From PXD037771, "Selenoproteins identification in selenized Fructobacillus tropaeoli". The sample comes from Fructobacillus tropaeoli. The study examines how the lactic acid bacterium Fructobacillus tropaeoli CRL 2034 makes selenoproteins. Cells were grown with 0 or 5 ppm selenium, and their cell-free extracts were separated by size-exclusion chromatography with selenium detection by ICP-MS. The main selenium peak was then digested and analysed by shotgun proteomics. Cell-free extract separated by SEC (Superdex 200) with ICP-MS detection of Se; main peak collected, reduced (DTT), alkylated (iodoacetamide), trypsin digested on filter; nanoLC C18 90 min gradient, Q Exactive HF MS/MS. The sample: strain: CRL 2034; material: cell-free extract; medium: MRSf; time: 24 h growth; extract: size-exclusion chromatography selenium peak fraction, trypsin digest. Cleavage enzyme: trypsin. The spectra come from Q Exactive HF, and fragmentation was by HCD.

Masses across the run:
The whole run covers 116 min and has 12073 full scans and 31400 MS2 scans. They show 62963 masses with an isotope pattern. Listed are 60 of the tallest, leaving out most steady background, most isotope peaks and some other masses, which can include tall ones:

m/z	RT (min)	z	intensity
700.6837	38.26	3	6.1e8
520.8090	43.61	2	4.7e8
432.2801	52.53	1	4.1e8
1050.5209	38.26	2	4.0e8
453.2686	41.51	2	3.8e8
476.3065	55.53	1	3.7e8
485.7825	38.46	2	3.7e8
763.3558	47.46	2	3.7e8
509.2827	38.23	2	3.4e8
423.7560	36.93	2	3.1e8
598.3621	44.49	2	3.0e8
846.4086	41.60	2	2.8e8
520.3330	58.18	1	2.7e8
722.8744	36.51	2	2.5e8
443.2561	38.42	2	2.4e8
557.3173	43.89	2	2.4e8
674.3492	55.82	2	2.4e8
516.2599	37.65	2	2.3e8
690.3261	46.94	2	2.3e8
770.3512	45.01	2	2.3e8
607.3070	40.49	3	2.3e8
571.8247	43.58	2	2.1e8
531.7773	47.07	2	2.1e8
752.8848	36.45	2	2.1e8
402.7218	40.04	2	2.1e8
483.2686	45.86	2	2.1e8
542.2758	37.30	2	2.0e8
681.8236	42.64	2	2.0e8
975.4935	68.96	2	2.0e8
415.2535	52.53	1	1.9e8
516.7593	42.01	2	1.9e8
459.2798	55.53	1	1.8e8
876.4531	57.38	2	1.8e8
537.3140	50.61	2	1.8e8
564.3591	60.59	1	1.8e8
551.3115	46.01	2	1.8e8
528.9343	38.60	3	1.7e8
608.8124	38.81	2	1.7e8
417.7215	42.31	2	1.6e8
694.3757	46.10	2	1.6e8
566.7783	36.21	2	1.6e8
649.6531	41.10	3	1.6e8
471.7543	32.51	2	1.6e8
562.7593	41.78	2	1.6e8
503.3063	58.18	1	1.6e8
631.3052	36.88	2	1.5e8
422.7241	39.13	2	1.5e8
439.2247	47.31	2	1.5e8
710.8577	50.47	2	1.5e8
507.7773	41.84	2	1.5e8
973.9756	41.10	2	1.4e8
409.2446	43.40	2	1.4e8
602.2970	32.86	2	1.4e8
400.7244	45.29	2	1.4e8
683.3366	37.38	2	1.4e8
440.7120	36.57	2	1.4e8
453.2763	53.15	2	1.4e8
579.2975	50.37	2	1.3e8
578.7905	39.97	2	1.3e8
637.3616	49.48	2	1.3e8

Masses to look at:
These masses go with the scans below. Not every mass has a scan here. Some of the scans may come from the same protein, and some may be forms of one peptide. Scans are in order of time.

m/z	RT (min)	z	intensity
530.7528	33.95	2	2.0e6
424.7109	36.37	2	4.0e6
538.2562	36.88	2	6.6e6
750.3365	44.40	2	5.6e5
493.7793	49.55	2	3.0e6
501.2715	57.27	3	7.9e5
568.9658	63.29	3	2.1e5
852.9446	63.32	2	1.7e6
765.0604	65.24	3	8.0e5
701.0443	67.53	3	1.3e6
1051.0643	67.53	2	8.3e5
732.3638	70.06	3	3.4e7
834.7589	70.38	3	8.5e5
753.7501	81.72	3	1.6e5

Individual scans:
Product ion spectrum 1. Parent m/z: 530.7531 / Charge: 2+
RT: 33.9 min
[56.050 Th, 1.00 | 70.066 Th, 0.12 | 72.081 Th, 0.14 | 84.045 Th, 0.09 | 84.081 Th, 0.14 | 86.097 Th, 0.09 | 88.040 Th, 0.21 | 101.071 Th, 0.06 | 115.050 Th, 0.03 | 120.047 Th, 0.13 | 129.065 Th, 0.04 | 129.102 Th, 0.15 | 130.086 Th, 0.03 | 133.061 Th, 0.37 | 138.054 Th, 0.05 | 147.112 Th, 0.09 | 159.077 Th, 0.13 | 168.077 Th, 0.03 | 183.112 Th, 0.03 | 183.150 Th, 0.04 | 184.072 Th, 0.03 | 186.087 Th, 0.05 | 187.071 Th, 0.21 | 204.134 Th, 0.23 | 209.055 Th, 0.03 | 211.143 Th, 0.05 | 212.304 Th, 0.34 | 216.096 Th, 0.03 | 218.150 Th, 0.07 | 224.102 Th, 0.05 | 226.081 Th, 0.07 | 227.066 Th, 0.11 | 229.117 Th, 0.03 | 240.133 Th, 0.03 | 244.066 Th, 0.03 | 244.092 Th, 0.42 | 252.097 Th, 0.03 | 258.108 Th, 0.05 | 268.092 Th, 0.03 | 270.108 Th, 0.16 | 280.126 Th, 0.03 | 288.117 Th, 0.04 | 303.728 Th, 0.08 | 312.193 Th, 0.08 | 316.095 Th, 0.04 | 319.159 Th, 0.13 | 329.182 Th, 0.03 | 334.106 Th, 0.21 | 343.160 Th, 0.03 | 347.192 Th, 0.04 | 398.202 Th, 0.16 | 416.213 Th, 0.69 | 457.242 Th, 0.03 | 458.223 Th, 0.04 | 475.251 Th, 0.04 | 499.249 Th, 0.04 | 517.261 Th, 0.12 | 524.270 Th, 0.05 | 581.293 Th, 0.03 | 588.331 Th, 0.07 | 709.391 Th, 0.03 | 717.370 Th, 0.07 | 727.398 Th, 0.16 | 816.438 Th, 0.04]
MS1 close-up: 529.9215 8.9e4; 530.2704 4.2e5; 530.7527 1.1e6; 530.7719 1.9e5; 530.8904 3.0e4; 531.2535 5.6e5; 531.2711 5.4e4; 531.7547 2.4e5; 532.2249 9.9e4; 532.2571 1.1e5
Peak identities: no assignments
What it could be: unknown

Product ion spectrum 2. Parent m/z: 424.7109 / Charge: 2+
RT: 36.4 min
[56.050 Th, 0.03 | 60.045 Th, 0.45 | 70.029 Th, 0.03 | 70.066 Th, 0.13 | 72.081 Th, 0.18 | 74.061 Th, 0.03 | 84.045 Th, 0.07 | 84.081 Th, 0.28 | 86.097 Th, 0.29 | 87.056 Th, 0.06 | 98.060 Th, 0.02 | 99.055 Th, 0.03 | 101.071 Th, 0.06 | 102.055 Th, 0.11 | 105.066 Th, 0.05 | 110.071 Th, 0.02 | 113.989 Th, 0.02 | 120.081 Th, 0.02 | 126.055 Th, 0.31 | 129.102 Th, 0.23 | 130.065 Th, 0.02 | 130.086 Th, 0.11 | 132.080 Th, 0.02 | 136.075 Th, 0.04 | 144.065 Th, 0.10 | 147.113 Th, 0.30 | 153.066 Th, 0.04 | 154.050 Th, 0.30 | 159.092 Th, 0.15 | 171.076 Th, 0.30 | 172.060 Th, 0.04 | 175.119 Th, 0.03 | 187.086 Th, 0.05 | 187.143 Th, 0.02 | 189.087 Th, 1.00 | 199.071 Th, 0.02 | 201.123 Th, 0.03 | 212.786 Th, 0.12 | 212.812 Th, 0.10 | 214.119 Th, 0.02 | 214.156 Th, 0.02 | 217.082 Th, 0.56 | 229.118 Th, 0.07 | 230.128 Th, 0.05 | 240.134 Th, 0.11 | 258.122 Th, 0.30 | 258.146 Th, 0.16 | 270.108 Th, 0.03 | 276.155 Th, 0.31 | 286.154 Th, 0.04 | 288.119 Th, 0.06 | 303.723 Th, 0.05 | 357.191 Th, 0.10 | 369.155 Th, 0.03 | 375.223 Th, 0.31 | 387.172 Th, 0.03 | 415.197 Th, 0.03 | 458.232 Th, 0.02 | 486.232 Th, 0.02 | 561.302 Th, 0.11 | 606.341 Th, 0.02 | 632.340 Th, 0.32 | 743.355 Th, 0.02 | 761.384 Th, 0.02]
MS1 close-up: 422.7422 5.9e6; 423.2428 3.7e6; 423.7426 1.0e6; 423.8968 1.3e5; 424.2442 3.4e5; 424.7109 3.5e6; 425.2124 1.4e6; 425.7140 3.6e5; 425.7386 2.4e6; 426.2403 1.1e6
Peak identities: 147.11 y1; 276.16 y2; 375.22 y3; 561.30 y4; 632.34 y5; 761.38 y6; 217.08 b2; 288.12 b3; 129.10 y1-H2O; 130.09 y1-NH3; 258.15 y2-H2O; 199.07 b2-H2O; 270.11 b3-H2O; 60.05 a1; 189.09 a2; 201.12 int. VE-CO; 229.12 int. VE; 230.13 int. AW-CO; 258.12 int. AW; 286.15 int. WV; 357.19 int. AWV; 415.20 int. WVE; 486.23 int. EAWV; 72.08 immonium V; 84.05 immonium E-H2O; 84.08 immonium K-NH3; 102.06 immonium E; 159.09 immonium W
What it could be:
1. SEAWVEK (0.99)

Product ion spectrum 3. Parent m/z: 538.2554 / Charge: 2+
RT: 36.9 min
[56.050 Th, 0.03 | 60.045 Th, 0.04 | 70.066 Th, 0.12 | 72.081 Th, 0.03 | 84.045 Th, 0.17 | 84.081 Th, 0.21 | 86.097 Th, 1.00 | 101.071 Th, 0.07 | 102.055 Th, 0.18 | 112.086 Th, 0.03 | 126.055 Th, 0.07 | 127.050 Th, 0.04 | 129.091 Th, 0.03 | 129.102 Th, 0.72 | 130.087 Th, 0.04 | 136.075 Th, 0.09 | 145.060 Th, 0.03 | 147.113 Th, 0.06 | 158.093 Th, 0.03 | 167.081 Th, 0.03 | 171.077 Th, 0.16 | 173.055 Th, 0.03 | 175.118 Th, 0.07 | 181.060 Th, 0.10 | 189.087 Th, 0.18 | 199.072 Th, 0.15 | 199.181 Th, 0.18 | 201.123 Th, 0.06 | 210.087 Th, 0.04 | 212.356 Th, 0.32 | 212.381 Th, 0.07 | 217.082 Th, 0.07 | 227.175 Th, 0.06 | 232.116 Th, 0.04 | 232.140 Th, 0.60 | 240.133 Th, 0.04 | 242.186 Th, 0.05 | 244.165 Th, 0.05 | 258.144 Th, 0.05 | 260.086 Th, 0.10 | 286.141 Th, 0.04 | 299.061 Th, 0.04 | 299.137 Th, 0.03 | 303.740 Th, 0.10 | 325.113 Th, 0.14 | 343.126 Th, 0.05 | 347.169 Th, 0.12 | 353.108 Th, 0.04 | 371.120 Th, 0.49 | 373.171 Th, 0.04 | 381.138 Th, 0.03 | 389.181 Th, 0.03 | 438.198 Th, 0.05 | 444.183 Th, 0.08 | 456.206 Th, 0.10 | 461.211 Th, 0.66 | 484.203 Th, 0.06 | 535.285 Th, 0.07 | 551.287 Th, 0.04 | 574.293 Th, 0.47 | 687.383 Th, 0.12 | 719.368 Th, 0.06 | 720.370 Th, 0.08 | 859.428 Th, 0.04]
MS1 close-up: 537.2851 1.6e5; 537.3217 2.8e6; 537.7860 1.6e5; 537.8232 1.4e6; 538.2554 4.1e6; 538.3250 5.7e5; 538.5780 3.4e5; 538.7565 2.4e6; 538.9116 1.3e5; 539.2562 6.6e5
Peak identities: 175.12 y1; 232.14 y2; 347.17 y3; 461.21 y4; 574.29 y5; 687.38 y6; 859.43 y8; 217.08 b2; 158.09 y1-NH3; 444.18 y4-NH3; 199.07 b2-H2O; 371.12 b4-H2O; 484.20 b5-H2O; 102.06 a1; 189.09 a2; 127.05 int. SG-H2O; 145.06 int. SG; 173.06 int. GD; 199.18 int. LI-CO; 227.18 int. LI; 260.09 int. SGD; 286.14 int. GDL; 373.17 int. SGDL; 60.05 immonium S; 84.05 immonium E-H2O; 86.10 immonium L/I; 112.09 immonium R-NH3
What it could be:
1. ESGDLINDGR (0.99)

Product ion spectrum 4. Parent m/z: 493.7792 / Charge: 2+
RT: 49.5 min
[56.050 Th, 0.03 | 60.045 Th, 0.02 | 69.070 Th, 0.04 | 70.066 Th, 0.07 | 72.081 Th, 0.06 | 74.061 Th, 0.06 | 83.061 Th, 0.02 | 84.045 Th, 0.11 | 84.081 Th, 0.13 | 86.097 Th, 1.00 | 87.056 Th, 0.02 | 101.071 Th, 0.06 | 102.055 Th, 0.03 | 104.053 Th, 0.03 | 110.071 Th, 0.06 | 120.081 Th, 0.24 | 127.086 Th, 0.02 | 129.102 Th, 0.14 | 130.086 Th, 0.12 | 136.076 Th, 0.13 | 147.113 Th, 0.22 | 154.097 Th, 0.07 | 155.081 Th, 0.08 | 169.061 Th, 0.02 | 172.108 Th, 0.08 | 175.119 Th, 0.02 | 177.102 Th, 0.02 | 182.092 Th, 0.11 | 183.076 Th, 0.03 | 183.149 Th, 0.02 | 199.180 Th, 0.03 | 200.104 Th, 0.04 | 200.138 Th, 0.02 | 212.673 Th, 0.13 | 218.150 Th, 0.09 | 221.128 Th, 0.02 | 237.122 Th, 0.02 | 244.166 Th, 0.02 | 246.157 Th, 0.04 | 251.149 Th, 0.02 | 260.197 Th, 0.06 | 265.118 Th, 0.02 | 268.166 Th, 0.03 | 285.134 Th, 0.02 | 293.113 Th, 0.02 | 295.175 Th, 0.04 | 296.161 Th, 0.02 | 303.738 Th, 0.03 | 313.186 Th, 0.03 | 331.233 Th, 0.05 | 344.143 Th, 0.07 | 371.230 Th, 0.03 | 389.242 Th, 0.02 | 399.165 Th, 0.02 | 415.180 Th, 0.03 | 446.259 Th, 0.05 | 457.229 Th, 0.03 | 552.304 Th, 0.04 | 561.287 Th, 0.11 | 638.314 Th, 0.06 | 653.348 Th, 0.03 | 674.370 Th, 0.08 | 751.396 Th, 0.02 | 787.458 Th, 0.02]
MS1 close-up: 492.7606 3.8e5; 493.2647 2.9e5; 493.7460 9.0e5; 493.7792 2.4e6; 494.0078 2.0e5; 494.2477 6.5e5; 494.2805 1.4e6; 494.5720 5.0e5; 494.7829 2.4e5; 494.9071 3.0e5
Peak identities: 147.11 y1; 218.15 y2; 331.23 y3; 446.26 y4; 561.29 y5; 674.37 y6; 787.46 y7; 200.10 b2; 313.19 b3; 129.10 y1-H2O; 130.09 y1-NH3; 200.14 y2-H2O; 182.09 b2-H2O; 183.08 b2-NH3; 295.18 b3-H2O; 296.16 b3-NH3; 638.31 b6-H2O; 751.40 b7-H2O; 101.07 a1; 172.11 a2; 344.14 int. IDD; 415.18 int. DDLA; 457.23 int. IIDD; 84.05 immonium Q-NH3; 84.08 immonium K-NH3; 86.10 immonium L/I
What it could be:
1. QAIIDDLAK (0.99)

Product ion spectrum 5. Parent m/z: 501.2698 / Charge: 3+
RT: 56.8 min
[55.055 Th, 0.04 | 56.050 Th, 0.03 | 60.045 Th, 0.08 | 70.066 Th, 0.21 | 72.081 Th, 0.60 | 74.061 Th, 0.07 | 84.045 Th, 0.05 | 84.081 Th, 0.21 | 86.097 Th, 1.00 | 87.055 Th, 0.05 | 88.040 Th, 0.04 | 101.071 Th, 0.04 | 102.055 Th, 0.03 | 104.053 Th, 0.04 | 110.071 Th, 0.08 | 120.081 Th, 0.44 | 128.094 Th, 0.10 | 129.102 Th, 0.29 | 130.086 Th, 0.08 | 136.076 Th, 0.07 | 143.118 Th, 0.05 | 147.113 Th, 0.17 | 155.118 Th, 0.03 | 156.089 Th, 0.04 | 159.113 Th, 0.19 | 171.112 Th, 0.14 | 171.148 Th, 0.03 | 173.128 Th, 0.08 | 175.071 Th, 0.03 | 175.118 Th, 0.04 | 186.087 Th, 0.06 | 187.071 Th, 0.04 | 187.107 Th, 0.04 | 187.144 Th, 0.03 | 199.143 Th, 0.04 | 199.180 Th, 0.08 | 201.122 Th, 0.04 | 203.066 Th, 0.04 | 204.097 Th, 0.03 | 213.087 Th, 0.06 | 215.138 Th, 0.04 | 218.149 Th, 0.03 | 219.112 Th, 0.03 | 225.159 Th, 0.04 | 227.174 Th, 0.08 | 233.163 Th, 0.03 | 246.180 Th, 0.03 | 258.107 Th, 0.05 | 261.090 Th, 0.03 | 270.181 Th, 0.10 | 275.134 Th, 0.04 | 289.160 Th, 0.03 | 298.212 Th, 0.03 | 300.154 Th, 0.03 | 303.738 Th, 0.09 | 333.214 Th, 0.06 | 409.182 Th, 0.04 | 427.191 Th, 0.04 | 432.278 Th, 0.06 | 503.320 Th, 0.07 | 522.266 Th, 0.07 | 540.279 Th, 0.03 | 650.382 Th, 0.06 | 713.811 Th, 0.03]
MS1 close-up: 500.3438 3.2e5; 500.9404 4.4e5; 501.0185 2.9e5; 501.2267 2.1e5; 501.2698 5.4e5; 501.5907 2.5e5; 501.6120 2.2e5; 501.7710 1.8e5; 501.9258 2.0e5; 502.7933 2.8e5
Peak identities: 147.11 y1; 74.06 y1^2+; 246.18 y2; 333.21 y3; 432.28 y4; 503.32 y5; 650.38 y6; 427.19 b4; 540.28 b5; 129.10 y1-H2O; 130.09 y1-NH3; 409.18 b4-H2O; 522.27 b5-H2O; 143.12 int. AV-CO; 159.11 int. VS-CO; 171.11 int. AV; 173.13 int. SI-CO; 187.11 int. VS; 201.12 int. SI; 213.09 int. PD; 219.11 int. FA; 60.05 immonium S; 70.07 immonium P; 72.08 immonium V; 84.08 immonium K-NH3; 86.10 immonium L/I; 88.04 immonium D; 110.07 immonium H; 120.08 immonium F
What it could be:
1. TTHSIPDVFAVSVK as its M+1 isotope (0.90)

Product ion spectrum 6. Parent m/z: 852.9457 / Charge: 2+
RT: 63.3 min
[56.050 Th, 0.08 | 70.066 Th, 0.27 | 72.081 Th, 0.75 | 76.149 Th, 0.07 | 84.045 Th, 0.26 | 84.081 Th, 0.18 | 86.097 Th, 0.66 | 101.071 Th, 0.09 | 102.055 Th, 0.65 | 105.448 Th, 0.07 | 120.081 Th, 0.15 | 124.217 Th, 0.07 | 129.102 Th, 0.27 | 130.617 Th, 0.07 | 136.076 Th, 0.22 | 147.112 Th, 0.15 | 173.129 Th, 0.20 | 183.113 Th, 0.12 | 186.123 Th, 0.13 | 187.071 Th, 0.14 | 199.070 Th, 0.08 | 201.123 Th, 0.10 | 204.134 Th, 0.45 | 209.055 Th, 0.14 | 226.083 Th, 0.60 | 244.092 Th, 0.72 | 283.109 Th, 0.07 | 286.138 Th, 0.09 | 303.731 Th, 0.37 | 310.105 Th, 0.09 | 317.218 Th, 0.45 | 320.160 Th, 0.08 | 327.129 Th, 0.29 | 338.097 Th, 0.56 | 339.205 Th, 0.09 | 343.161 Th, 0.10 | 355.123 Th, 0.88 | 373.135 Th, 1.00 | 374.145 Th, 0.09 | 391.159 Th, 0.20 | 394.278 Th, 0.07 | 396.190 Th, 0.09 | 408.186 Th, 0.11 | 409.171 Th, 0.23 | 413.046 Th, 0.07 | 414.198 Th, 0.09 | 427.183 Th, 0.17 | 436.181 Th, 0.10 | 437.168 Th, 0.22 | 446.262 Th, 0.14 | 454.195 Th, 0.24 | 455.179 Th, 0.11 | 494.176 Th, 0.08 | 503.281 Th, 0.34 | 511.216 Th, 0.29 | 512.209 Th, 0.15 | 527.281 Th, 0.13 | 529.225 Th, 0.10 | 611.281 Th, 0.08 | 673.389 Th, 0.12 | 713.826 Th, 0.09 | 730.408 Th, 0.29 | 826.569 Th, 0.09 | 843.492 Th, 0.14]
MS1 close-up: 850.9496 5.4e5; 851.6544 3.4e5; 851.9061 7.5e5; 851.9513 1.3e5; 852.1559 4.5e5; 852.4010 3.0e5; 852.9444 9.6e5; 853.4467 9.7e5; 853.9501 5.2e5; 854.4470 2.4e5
Peak identities: 147.11 y1; 204.13 y2; 317.22 y3; 446.26 y4; 503.28 y5; 673.39 y7; 730.41 y8; 843.49 y9; 244.09 b2; 373.14 b3; 529.23 b5; 129.10 y1-H2O; 186.12 y2-H2O; 226.08 b2-H2O; 355.12 b3-H2O; 454.20 b4-H2O; 455.18 b4-NH3; 511.22 b5-H2O; 102.06 a1; 187.07 int. GE; 286.14 int. EVG; 320.16 int. GVY; 343.16 int. NEV; 72.08 immonium V; 84.05 immonium E-H2O; 84.08 immonium K-NH3; 86.10 immonium L/I; 136.08 immonium Y
What it could be:
1. ENEVGVYALGGLGEIGK (0.99)

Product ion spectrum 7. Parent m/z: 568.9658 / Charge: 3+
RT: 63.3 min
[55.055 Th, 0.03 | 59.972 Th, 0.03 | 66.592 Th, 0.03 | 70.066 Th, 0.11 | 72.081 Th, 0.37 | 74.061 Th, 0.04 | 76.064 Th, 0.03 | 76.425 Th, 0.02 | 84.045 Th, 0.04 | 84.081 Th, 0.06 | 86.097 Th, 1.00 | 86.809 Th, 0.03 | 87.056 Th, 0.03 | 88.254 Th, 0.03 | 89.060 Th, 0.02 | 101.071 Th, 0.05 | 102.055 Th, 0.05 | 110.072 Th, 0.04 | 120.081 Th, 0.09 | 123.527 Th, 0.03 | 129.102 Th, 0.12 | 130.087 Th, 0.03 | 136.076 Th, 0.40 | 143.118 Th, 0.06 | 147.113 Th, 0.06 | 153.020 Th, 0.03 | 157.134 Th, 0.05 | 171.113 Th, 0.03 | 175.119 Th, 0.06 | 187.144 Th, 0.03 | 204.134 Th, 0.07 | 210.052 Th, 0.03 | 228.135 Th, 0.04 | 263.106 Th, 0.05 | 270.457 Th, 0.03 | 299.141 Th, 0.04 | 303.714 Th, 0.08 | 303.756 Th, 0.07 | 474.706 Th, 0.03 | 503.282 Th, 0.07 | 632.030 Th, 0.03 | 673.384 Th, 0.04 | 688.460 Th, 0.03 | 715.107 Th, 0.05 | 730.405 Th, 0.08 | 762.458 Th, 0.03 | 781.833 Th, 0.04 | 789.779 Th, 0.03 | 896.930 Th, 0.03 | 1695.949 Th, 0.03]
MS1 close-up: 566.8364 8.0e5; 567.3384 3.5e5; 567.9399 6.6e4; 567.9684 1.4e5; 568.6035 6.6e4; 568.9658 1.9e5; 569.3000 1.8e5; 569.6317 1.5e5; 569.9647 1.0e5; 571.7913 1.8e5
The same neutral mass as scan 6, at another charge and at about the same time. Recurring here: scan 6's y1, y2, y5, y7 and y8.
Peak identities: 147.11 y1; 74.06 y1^2+; 204.13 y2; 503.28 y5; 673.38 y7; 730.41 y8; 129.10 y1-H2O; 130.09 y1-NH3; 102.06 a1; 143.12 int. LG-CO; 171.11 int. LG; 228.14 int. LGG; 72.08 immonium V; 84.05 immonium E-H2O; 84.08 immonium K-NH3; 86.10 immonium L/I; 87.06 immonium N; 136.08 immonium Y
What it could be:
1. ENEVGVYALGGLGEIGK (0.90)

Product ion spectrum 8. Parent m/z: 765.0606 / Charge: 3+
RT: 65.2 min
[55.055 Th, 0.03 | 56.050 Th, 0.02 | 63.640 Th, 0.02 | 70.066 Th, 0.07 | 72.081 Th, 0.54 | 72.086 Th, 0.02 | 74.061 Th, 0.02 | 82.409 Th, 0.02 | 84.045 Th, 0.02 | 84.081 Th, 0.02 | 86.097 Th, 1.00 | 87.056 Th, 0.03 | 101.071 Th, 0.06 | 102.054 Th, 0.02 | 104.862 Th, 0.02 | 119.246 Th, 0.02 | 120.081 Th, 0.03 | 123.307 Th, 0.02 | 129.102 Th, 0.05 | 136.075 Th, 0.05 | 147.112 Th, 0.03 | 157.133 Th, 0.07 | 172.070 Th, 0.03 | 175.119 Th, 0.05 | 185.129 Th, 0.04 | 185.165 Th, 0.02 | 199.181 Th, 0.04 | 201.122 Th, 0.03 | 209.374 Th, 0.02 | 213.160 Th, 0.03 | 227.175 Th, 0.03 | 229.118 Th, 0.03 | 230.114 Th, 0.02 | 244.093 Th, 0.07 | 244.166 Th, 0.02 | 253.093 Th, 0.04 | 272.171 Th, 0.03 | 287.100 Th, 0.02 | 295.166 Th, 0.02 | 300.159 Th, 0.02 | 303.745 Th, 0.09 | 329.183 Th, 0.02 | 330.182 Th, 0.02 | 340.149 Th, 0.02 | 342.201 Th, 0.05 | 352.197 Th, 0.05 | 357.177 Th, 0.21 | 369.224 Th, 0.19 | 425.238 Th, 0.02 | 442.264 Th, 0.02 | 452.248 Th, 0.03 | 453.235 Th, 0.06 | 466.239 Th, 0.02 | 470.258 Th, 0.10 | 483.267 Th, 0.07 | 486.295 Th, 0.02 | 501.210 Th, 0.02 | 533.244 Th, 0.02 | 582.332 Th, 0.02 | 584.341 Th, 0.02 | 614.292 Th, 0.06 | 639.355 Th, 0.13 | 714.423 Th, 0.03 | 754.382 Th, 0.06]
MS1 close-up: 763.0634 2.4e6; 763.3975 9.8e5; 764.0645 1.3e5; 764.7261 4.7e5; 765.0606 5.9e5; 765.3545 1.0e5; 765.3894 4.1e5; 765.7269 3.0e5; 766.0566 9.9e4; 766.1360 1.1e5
Peak identities: 175.12 y1; 272.17 y2; 369.22 y3; 483.27 y4; 582.33 y5; 639.36 y6; 754.38 y7; 253.09 b2; 501.21 b4; 614.29 b5; 352.20 y3-NH3; 466.24 y4-NH3; 157.13 int. LA-CO; 172.07 int. NG; 185.13 int. LA; 185.17 int. VL-CO; 199.18 int. IL-CO; 201.12 int. LD-CO; 213.16 int. VL; 227.18 int. IL; 229.12 int. LD; 244.09 int. EN; 287.10 int. NGD; 357.18 int. LEN; 470.26 int. ILEN; 70.07 immonium P; 72.08 immonium V; 74.06 immonium T; 84.05 immonium E-H2O; 86.10 immonium L/I; 87.06 immonium N; 102.05 immonium E; 120.08 immonium F
What it could be:
1. DHTFILENGDVLALDGVNPPR as its M+1 isotope (0.98)

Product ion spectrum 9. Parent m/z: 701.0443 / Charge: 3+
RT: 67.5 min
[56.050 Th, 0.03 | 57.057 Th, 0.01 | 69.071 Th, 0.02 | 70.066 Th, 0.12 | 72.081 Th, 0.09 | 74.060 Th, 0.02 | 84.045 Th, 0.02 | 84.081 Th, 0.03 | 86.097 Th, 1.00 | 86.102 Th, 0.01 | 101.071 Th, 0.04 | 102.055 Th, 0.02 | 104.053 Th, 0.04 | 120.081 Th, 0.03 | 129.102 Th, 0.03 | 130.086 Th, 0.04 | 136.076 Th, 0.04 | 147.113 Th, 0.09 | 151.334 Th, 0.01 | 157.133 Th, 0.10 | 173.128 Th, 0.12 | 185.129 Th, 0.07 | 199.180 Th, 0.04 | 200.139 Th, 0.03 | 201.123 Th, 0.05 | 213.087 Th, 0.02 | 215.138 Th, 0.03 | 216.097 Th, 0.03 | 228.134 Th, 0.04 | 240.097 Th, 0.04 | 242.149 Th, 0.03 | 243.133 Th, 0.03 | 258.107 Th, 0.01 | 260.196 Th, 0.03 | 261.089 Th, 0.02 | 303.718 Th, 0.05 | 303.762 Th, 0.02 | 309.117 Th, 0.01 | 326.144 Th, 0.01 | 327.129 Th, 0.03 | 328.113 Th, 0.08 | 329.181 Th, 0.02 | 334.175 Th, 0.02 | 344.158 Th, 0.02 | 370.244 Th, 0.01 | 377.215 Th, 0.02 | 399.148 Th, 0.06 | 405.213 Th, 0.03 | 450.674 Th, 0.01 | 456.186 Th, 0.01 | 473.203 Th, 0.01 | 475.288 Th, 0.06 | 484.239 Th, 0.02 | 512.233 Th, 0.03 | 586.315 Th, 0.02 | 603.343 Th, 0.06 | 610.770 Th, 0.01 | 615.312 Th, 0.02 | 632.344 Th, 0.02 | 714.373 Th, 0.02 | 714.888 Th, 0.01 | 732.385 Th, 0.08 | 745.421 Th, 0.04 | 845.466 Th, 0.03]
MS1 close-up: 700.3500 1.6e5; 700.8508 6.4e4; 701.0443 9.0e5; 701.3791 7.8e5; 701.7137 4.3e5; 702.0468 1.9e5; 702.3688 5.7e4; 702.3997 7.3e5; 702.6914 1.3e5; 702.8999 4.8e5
Peak identities: 147.11 y1; 74.06 y1^2+; 260.20 y2; 475.29 y4; 603.34 y5; 732.39 y6; 845.47 y7; 185.13 b2; 242.15 b3; 405.21 b4; 632.34 b6; 745.42 b7; 129.10 y1-H2O; 130.09 y1-NH3; 370.24 y3-H2O; 586.32 y5-NH3; 714.37 y6-H2O; 615.31 b6-NH3; 157.13 a2; 377.22 a4; 200.14 int. LN-CO; 213.09 int. PD; 215.14 int. IE-CO; 216.10 int. QS; 228.13 int. LN; 240.10 int. EQ-H2O; 243.13 int. IE; 258.11 int. EQ; 326.14 int. QSQ-H2O; 328.11 int. PDD; 329.18 int. SQI; 334.18 int. LGY; 344.16 int. QSQ; 399.15 int. PDDA; 512.23 int. PDDAL; 70.07 immonium P; 84.05 immonium E-H2O; 84.08 immonium K-NH3; 86.10 immonium L/I; 101.07 immonium Q; 102.06 immonium E; 136.08 immonium Y
What it could be:
1. ALGYLNIPDDALIEQSQIK (0.99)

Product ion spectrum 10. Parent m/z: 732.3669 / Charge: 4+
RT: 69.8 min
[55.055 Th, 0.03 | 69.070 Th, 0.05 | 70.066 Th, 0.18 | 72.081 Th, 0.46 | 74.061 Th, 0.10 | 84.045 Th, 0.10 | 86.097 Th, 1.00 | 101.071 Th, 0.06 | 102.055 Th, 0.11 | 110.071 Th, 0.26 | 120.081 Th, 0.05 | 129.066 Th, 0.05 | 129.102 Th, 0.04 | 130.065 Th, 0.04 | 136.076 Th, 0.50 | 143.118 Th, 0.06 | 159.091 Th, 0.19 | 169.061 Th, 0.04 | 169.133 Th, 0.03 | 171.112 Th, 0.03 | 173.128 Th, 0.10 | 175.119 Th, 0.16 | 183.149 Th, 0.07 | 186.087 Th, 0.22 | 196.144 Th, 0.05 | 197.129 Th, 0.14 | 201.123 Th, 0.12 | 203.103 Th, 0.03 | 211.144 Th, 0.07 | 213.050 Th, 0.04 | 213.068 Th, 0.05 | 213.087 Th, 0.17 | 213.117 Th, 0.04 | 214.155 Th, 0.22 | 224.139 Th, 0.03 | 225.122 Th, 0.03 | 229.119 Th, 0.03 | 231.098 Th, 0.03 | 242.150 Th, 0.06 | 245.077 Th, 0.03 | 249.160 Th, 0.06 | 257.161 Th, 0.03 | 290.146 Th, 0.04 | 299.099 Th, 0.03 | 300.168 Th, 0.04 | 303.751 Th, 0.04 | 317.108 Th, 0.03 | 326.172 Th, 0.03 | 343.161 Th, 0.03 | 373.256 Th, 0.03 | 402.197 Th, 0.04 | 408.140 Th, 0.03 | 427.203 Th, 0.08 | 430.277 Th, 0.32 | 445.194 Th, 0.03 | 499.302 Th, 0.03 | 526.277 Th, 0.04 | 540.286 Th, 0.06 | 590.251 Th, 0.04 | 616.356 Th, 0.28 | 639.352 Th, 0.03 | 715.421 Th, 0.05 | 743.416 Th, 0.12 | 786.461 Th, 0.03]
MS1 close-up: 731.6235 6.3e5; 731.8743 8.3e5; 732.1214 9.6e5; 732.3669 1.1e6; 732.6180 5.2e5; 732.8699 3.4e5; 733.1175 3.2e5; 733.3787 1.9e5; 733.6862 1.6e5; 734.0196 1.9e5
Peak identities: 175.12 y1; 290.15 y2; 427.20 y3; 540.29 y4; 639.35 y5; 242.15 b3; 526.28 b5; 224.14 b3-H2O; 214.16 a3; 101.07 int. AG-CO; 129.07 int. AG; 143.12 int. GI-CO; 171.11 int. GI; 173.13 int. SI-CO; 201.12 int. SI; 229.12 int. ID; 245.08 int. ED; 317.11 int. DGSG; 343.16 int. GIGD; 70.07 immonium P; 72.08 immonium V; 74.06 immonium T; 84.05 immonium E-H2O; 86.10 immonium L/I; 102.06 immonium E; 110.07 immonium H; 120.08 immonium F; 136.08 immonium Y
What it could be:
1. IAGHFPAEDTYIDGSGIGDIGSIVLHDR as its M+1 isotope (0.75)

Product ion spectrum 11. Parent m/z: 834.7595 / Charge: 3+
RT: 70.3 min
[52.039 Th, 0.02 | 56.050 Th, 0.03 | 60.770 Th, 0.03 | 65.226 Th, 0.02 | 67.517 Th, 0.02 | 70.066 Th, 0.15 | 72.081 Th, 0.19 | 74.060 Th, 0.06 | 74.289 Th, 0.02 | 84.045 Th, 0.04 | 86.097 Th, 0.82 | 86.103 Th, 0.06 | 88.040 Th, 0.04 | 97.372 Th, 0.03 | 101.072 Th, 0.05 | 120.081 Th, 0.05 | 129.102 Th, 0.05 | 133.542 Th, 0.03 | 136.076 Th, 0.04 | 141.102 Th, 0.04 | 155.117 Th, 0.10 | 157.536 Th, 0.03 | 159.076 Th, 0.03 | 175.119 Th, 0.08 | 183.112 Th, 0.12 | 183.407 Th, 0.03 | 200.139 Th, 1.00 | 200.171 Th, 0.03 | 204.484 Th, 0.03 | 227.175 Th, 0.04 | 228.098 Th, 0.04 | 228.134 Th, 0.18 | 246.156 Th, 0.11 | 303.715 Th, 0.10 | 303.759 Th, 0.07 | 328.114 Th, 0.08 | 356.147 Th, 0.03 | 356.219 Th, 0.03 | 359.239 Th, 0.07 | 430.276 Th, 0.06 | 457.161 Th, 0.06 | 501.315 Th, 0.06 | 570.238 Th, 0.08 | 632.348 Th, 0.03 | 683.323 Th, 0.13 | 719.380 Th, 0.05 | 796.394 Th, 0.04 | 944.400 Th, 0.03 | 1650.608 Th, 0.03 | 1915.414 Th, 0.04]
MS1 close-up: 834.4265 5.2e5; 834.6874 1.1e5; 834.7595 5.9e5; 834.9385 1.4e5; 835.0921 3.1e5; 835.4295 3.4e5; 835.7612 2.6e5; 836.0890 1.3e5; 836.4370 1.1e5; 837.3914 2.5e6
Peak identities: 175.12 y1; 246.16 y2; 359.24 y3; 430.28 y4; 501.32 y5; 632.35 y6; 719.38 y7; 683.32 y14^2+; 228.13 b2; 200.14 a2; 159.08 int. TG; 227.18 int. LL; 328.11 int. PDD; 356.22 int. ELL; 570.24 int. PDDEL; 70.07 immonium P; 74.06 immonium T; 84.05 immonium E-H2O; 86.10 immonium L/I; 88.04 immonium D; 101.07 immonium Q
What it could be:
1. NIPDDELLILSTGSQGESMAALAR as its M+1 isotope (0.90)

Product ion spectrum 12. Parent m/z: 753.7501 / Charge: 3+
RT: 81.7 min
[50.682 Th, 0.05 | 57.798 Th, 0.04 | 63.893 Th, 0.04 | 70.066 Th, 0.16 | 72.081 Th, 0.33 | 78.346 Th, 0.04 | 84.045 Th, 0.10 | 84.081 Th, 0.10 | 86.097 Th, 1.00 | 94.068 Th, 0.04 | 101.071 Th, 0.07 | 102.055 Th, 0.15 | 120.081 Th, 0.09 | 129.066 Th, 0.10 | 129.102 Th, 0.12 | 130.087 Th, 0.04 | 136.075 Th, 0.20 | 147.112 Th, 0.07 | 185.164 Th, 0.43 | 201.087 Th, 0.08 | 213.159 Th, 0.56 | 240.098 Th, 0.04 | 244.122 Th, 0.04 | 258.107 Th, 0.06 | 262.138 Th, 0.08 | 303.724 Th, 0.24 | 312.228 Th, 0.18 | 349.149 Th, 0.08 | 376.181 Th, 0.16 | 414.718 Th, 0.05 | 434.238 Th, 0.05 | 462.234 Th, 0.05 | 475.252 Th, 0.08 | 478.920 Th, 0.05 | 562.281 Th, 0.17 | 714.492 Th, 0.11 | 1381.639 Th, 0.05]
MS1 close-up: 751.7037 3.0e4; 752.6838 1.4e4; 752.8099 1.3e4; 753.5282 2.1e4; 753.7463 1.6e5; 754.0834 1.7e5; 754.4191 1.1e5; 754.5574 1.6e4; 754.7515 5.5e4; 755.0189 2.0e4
Peak identities: no assignments
What it could be: none found

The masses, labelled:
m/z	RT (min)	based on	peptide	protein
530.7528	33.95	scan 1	no label	-
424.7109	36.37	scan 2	SEAWVEK	rnj
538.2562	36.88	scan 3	ESGDLINDGR	rnj
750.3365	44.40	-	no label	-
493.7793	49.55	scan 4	QAIIDDLAK	rnj
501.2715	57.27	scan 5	TTHSIPDVFAVSVK as its M+1 isotope	rnj
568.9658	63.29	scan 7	ENEVGVYALGGLGEIGK	rnj
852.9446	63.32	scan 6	ENEVGVYALGGLGEIGK	rnj
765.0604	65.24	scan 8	DHTFILENGDVLALDGVNPPR as its M+1 isotope	rnj
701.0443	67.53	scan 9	ALGYLNIPDDALIEQSQIK	rnj
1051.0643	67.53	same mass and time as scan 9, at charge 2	ALGYLNIPDDALIEQSQIK	rnj
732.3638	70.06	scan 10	IAGHFPAEDTYIDGSGIGDIGSIVLHDR as its M+1 isotope (uncertain)	rnj, if the peptide is right
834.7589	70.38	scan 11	NIPDDELLILSTGSQGESMAALAR as its M+1 isotope	rnj
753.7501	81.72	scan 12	no label	-

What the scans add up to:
- Scans 2, 3, 4, 5, 6, 7, 8, 9 and 11: 8 peptides of Ribonuclease J (rnj, A0A3F3H282). These scans cover residues 8-24, 142-155, 210-216, 272-314, 415-435, 501-510 and 533-541 of its 560 residues. Scan 10 may belong here too.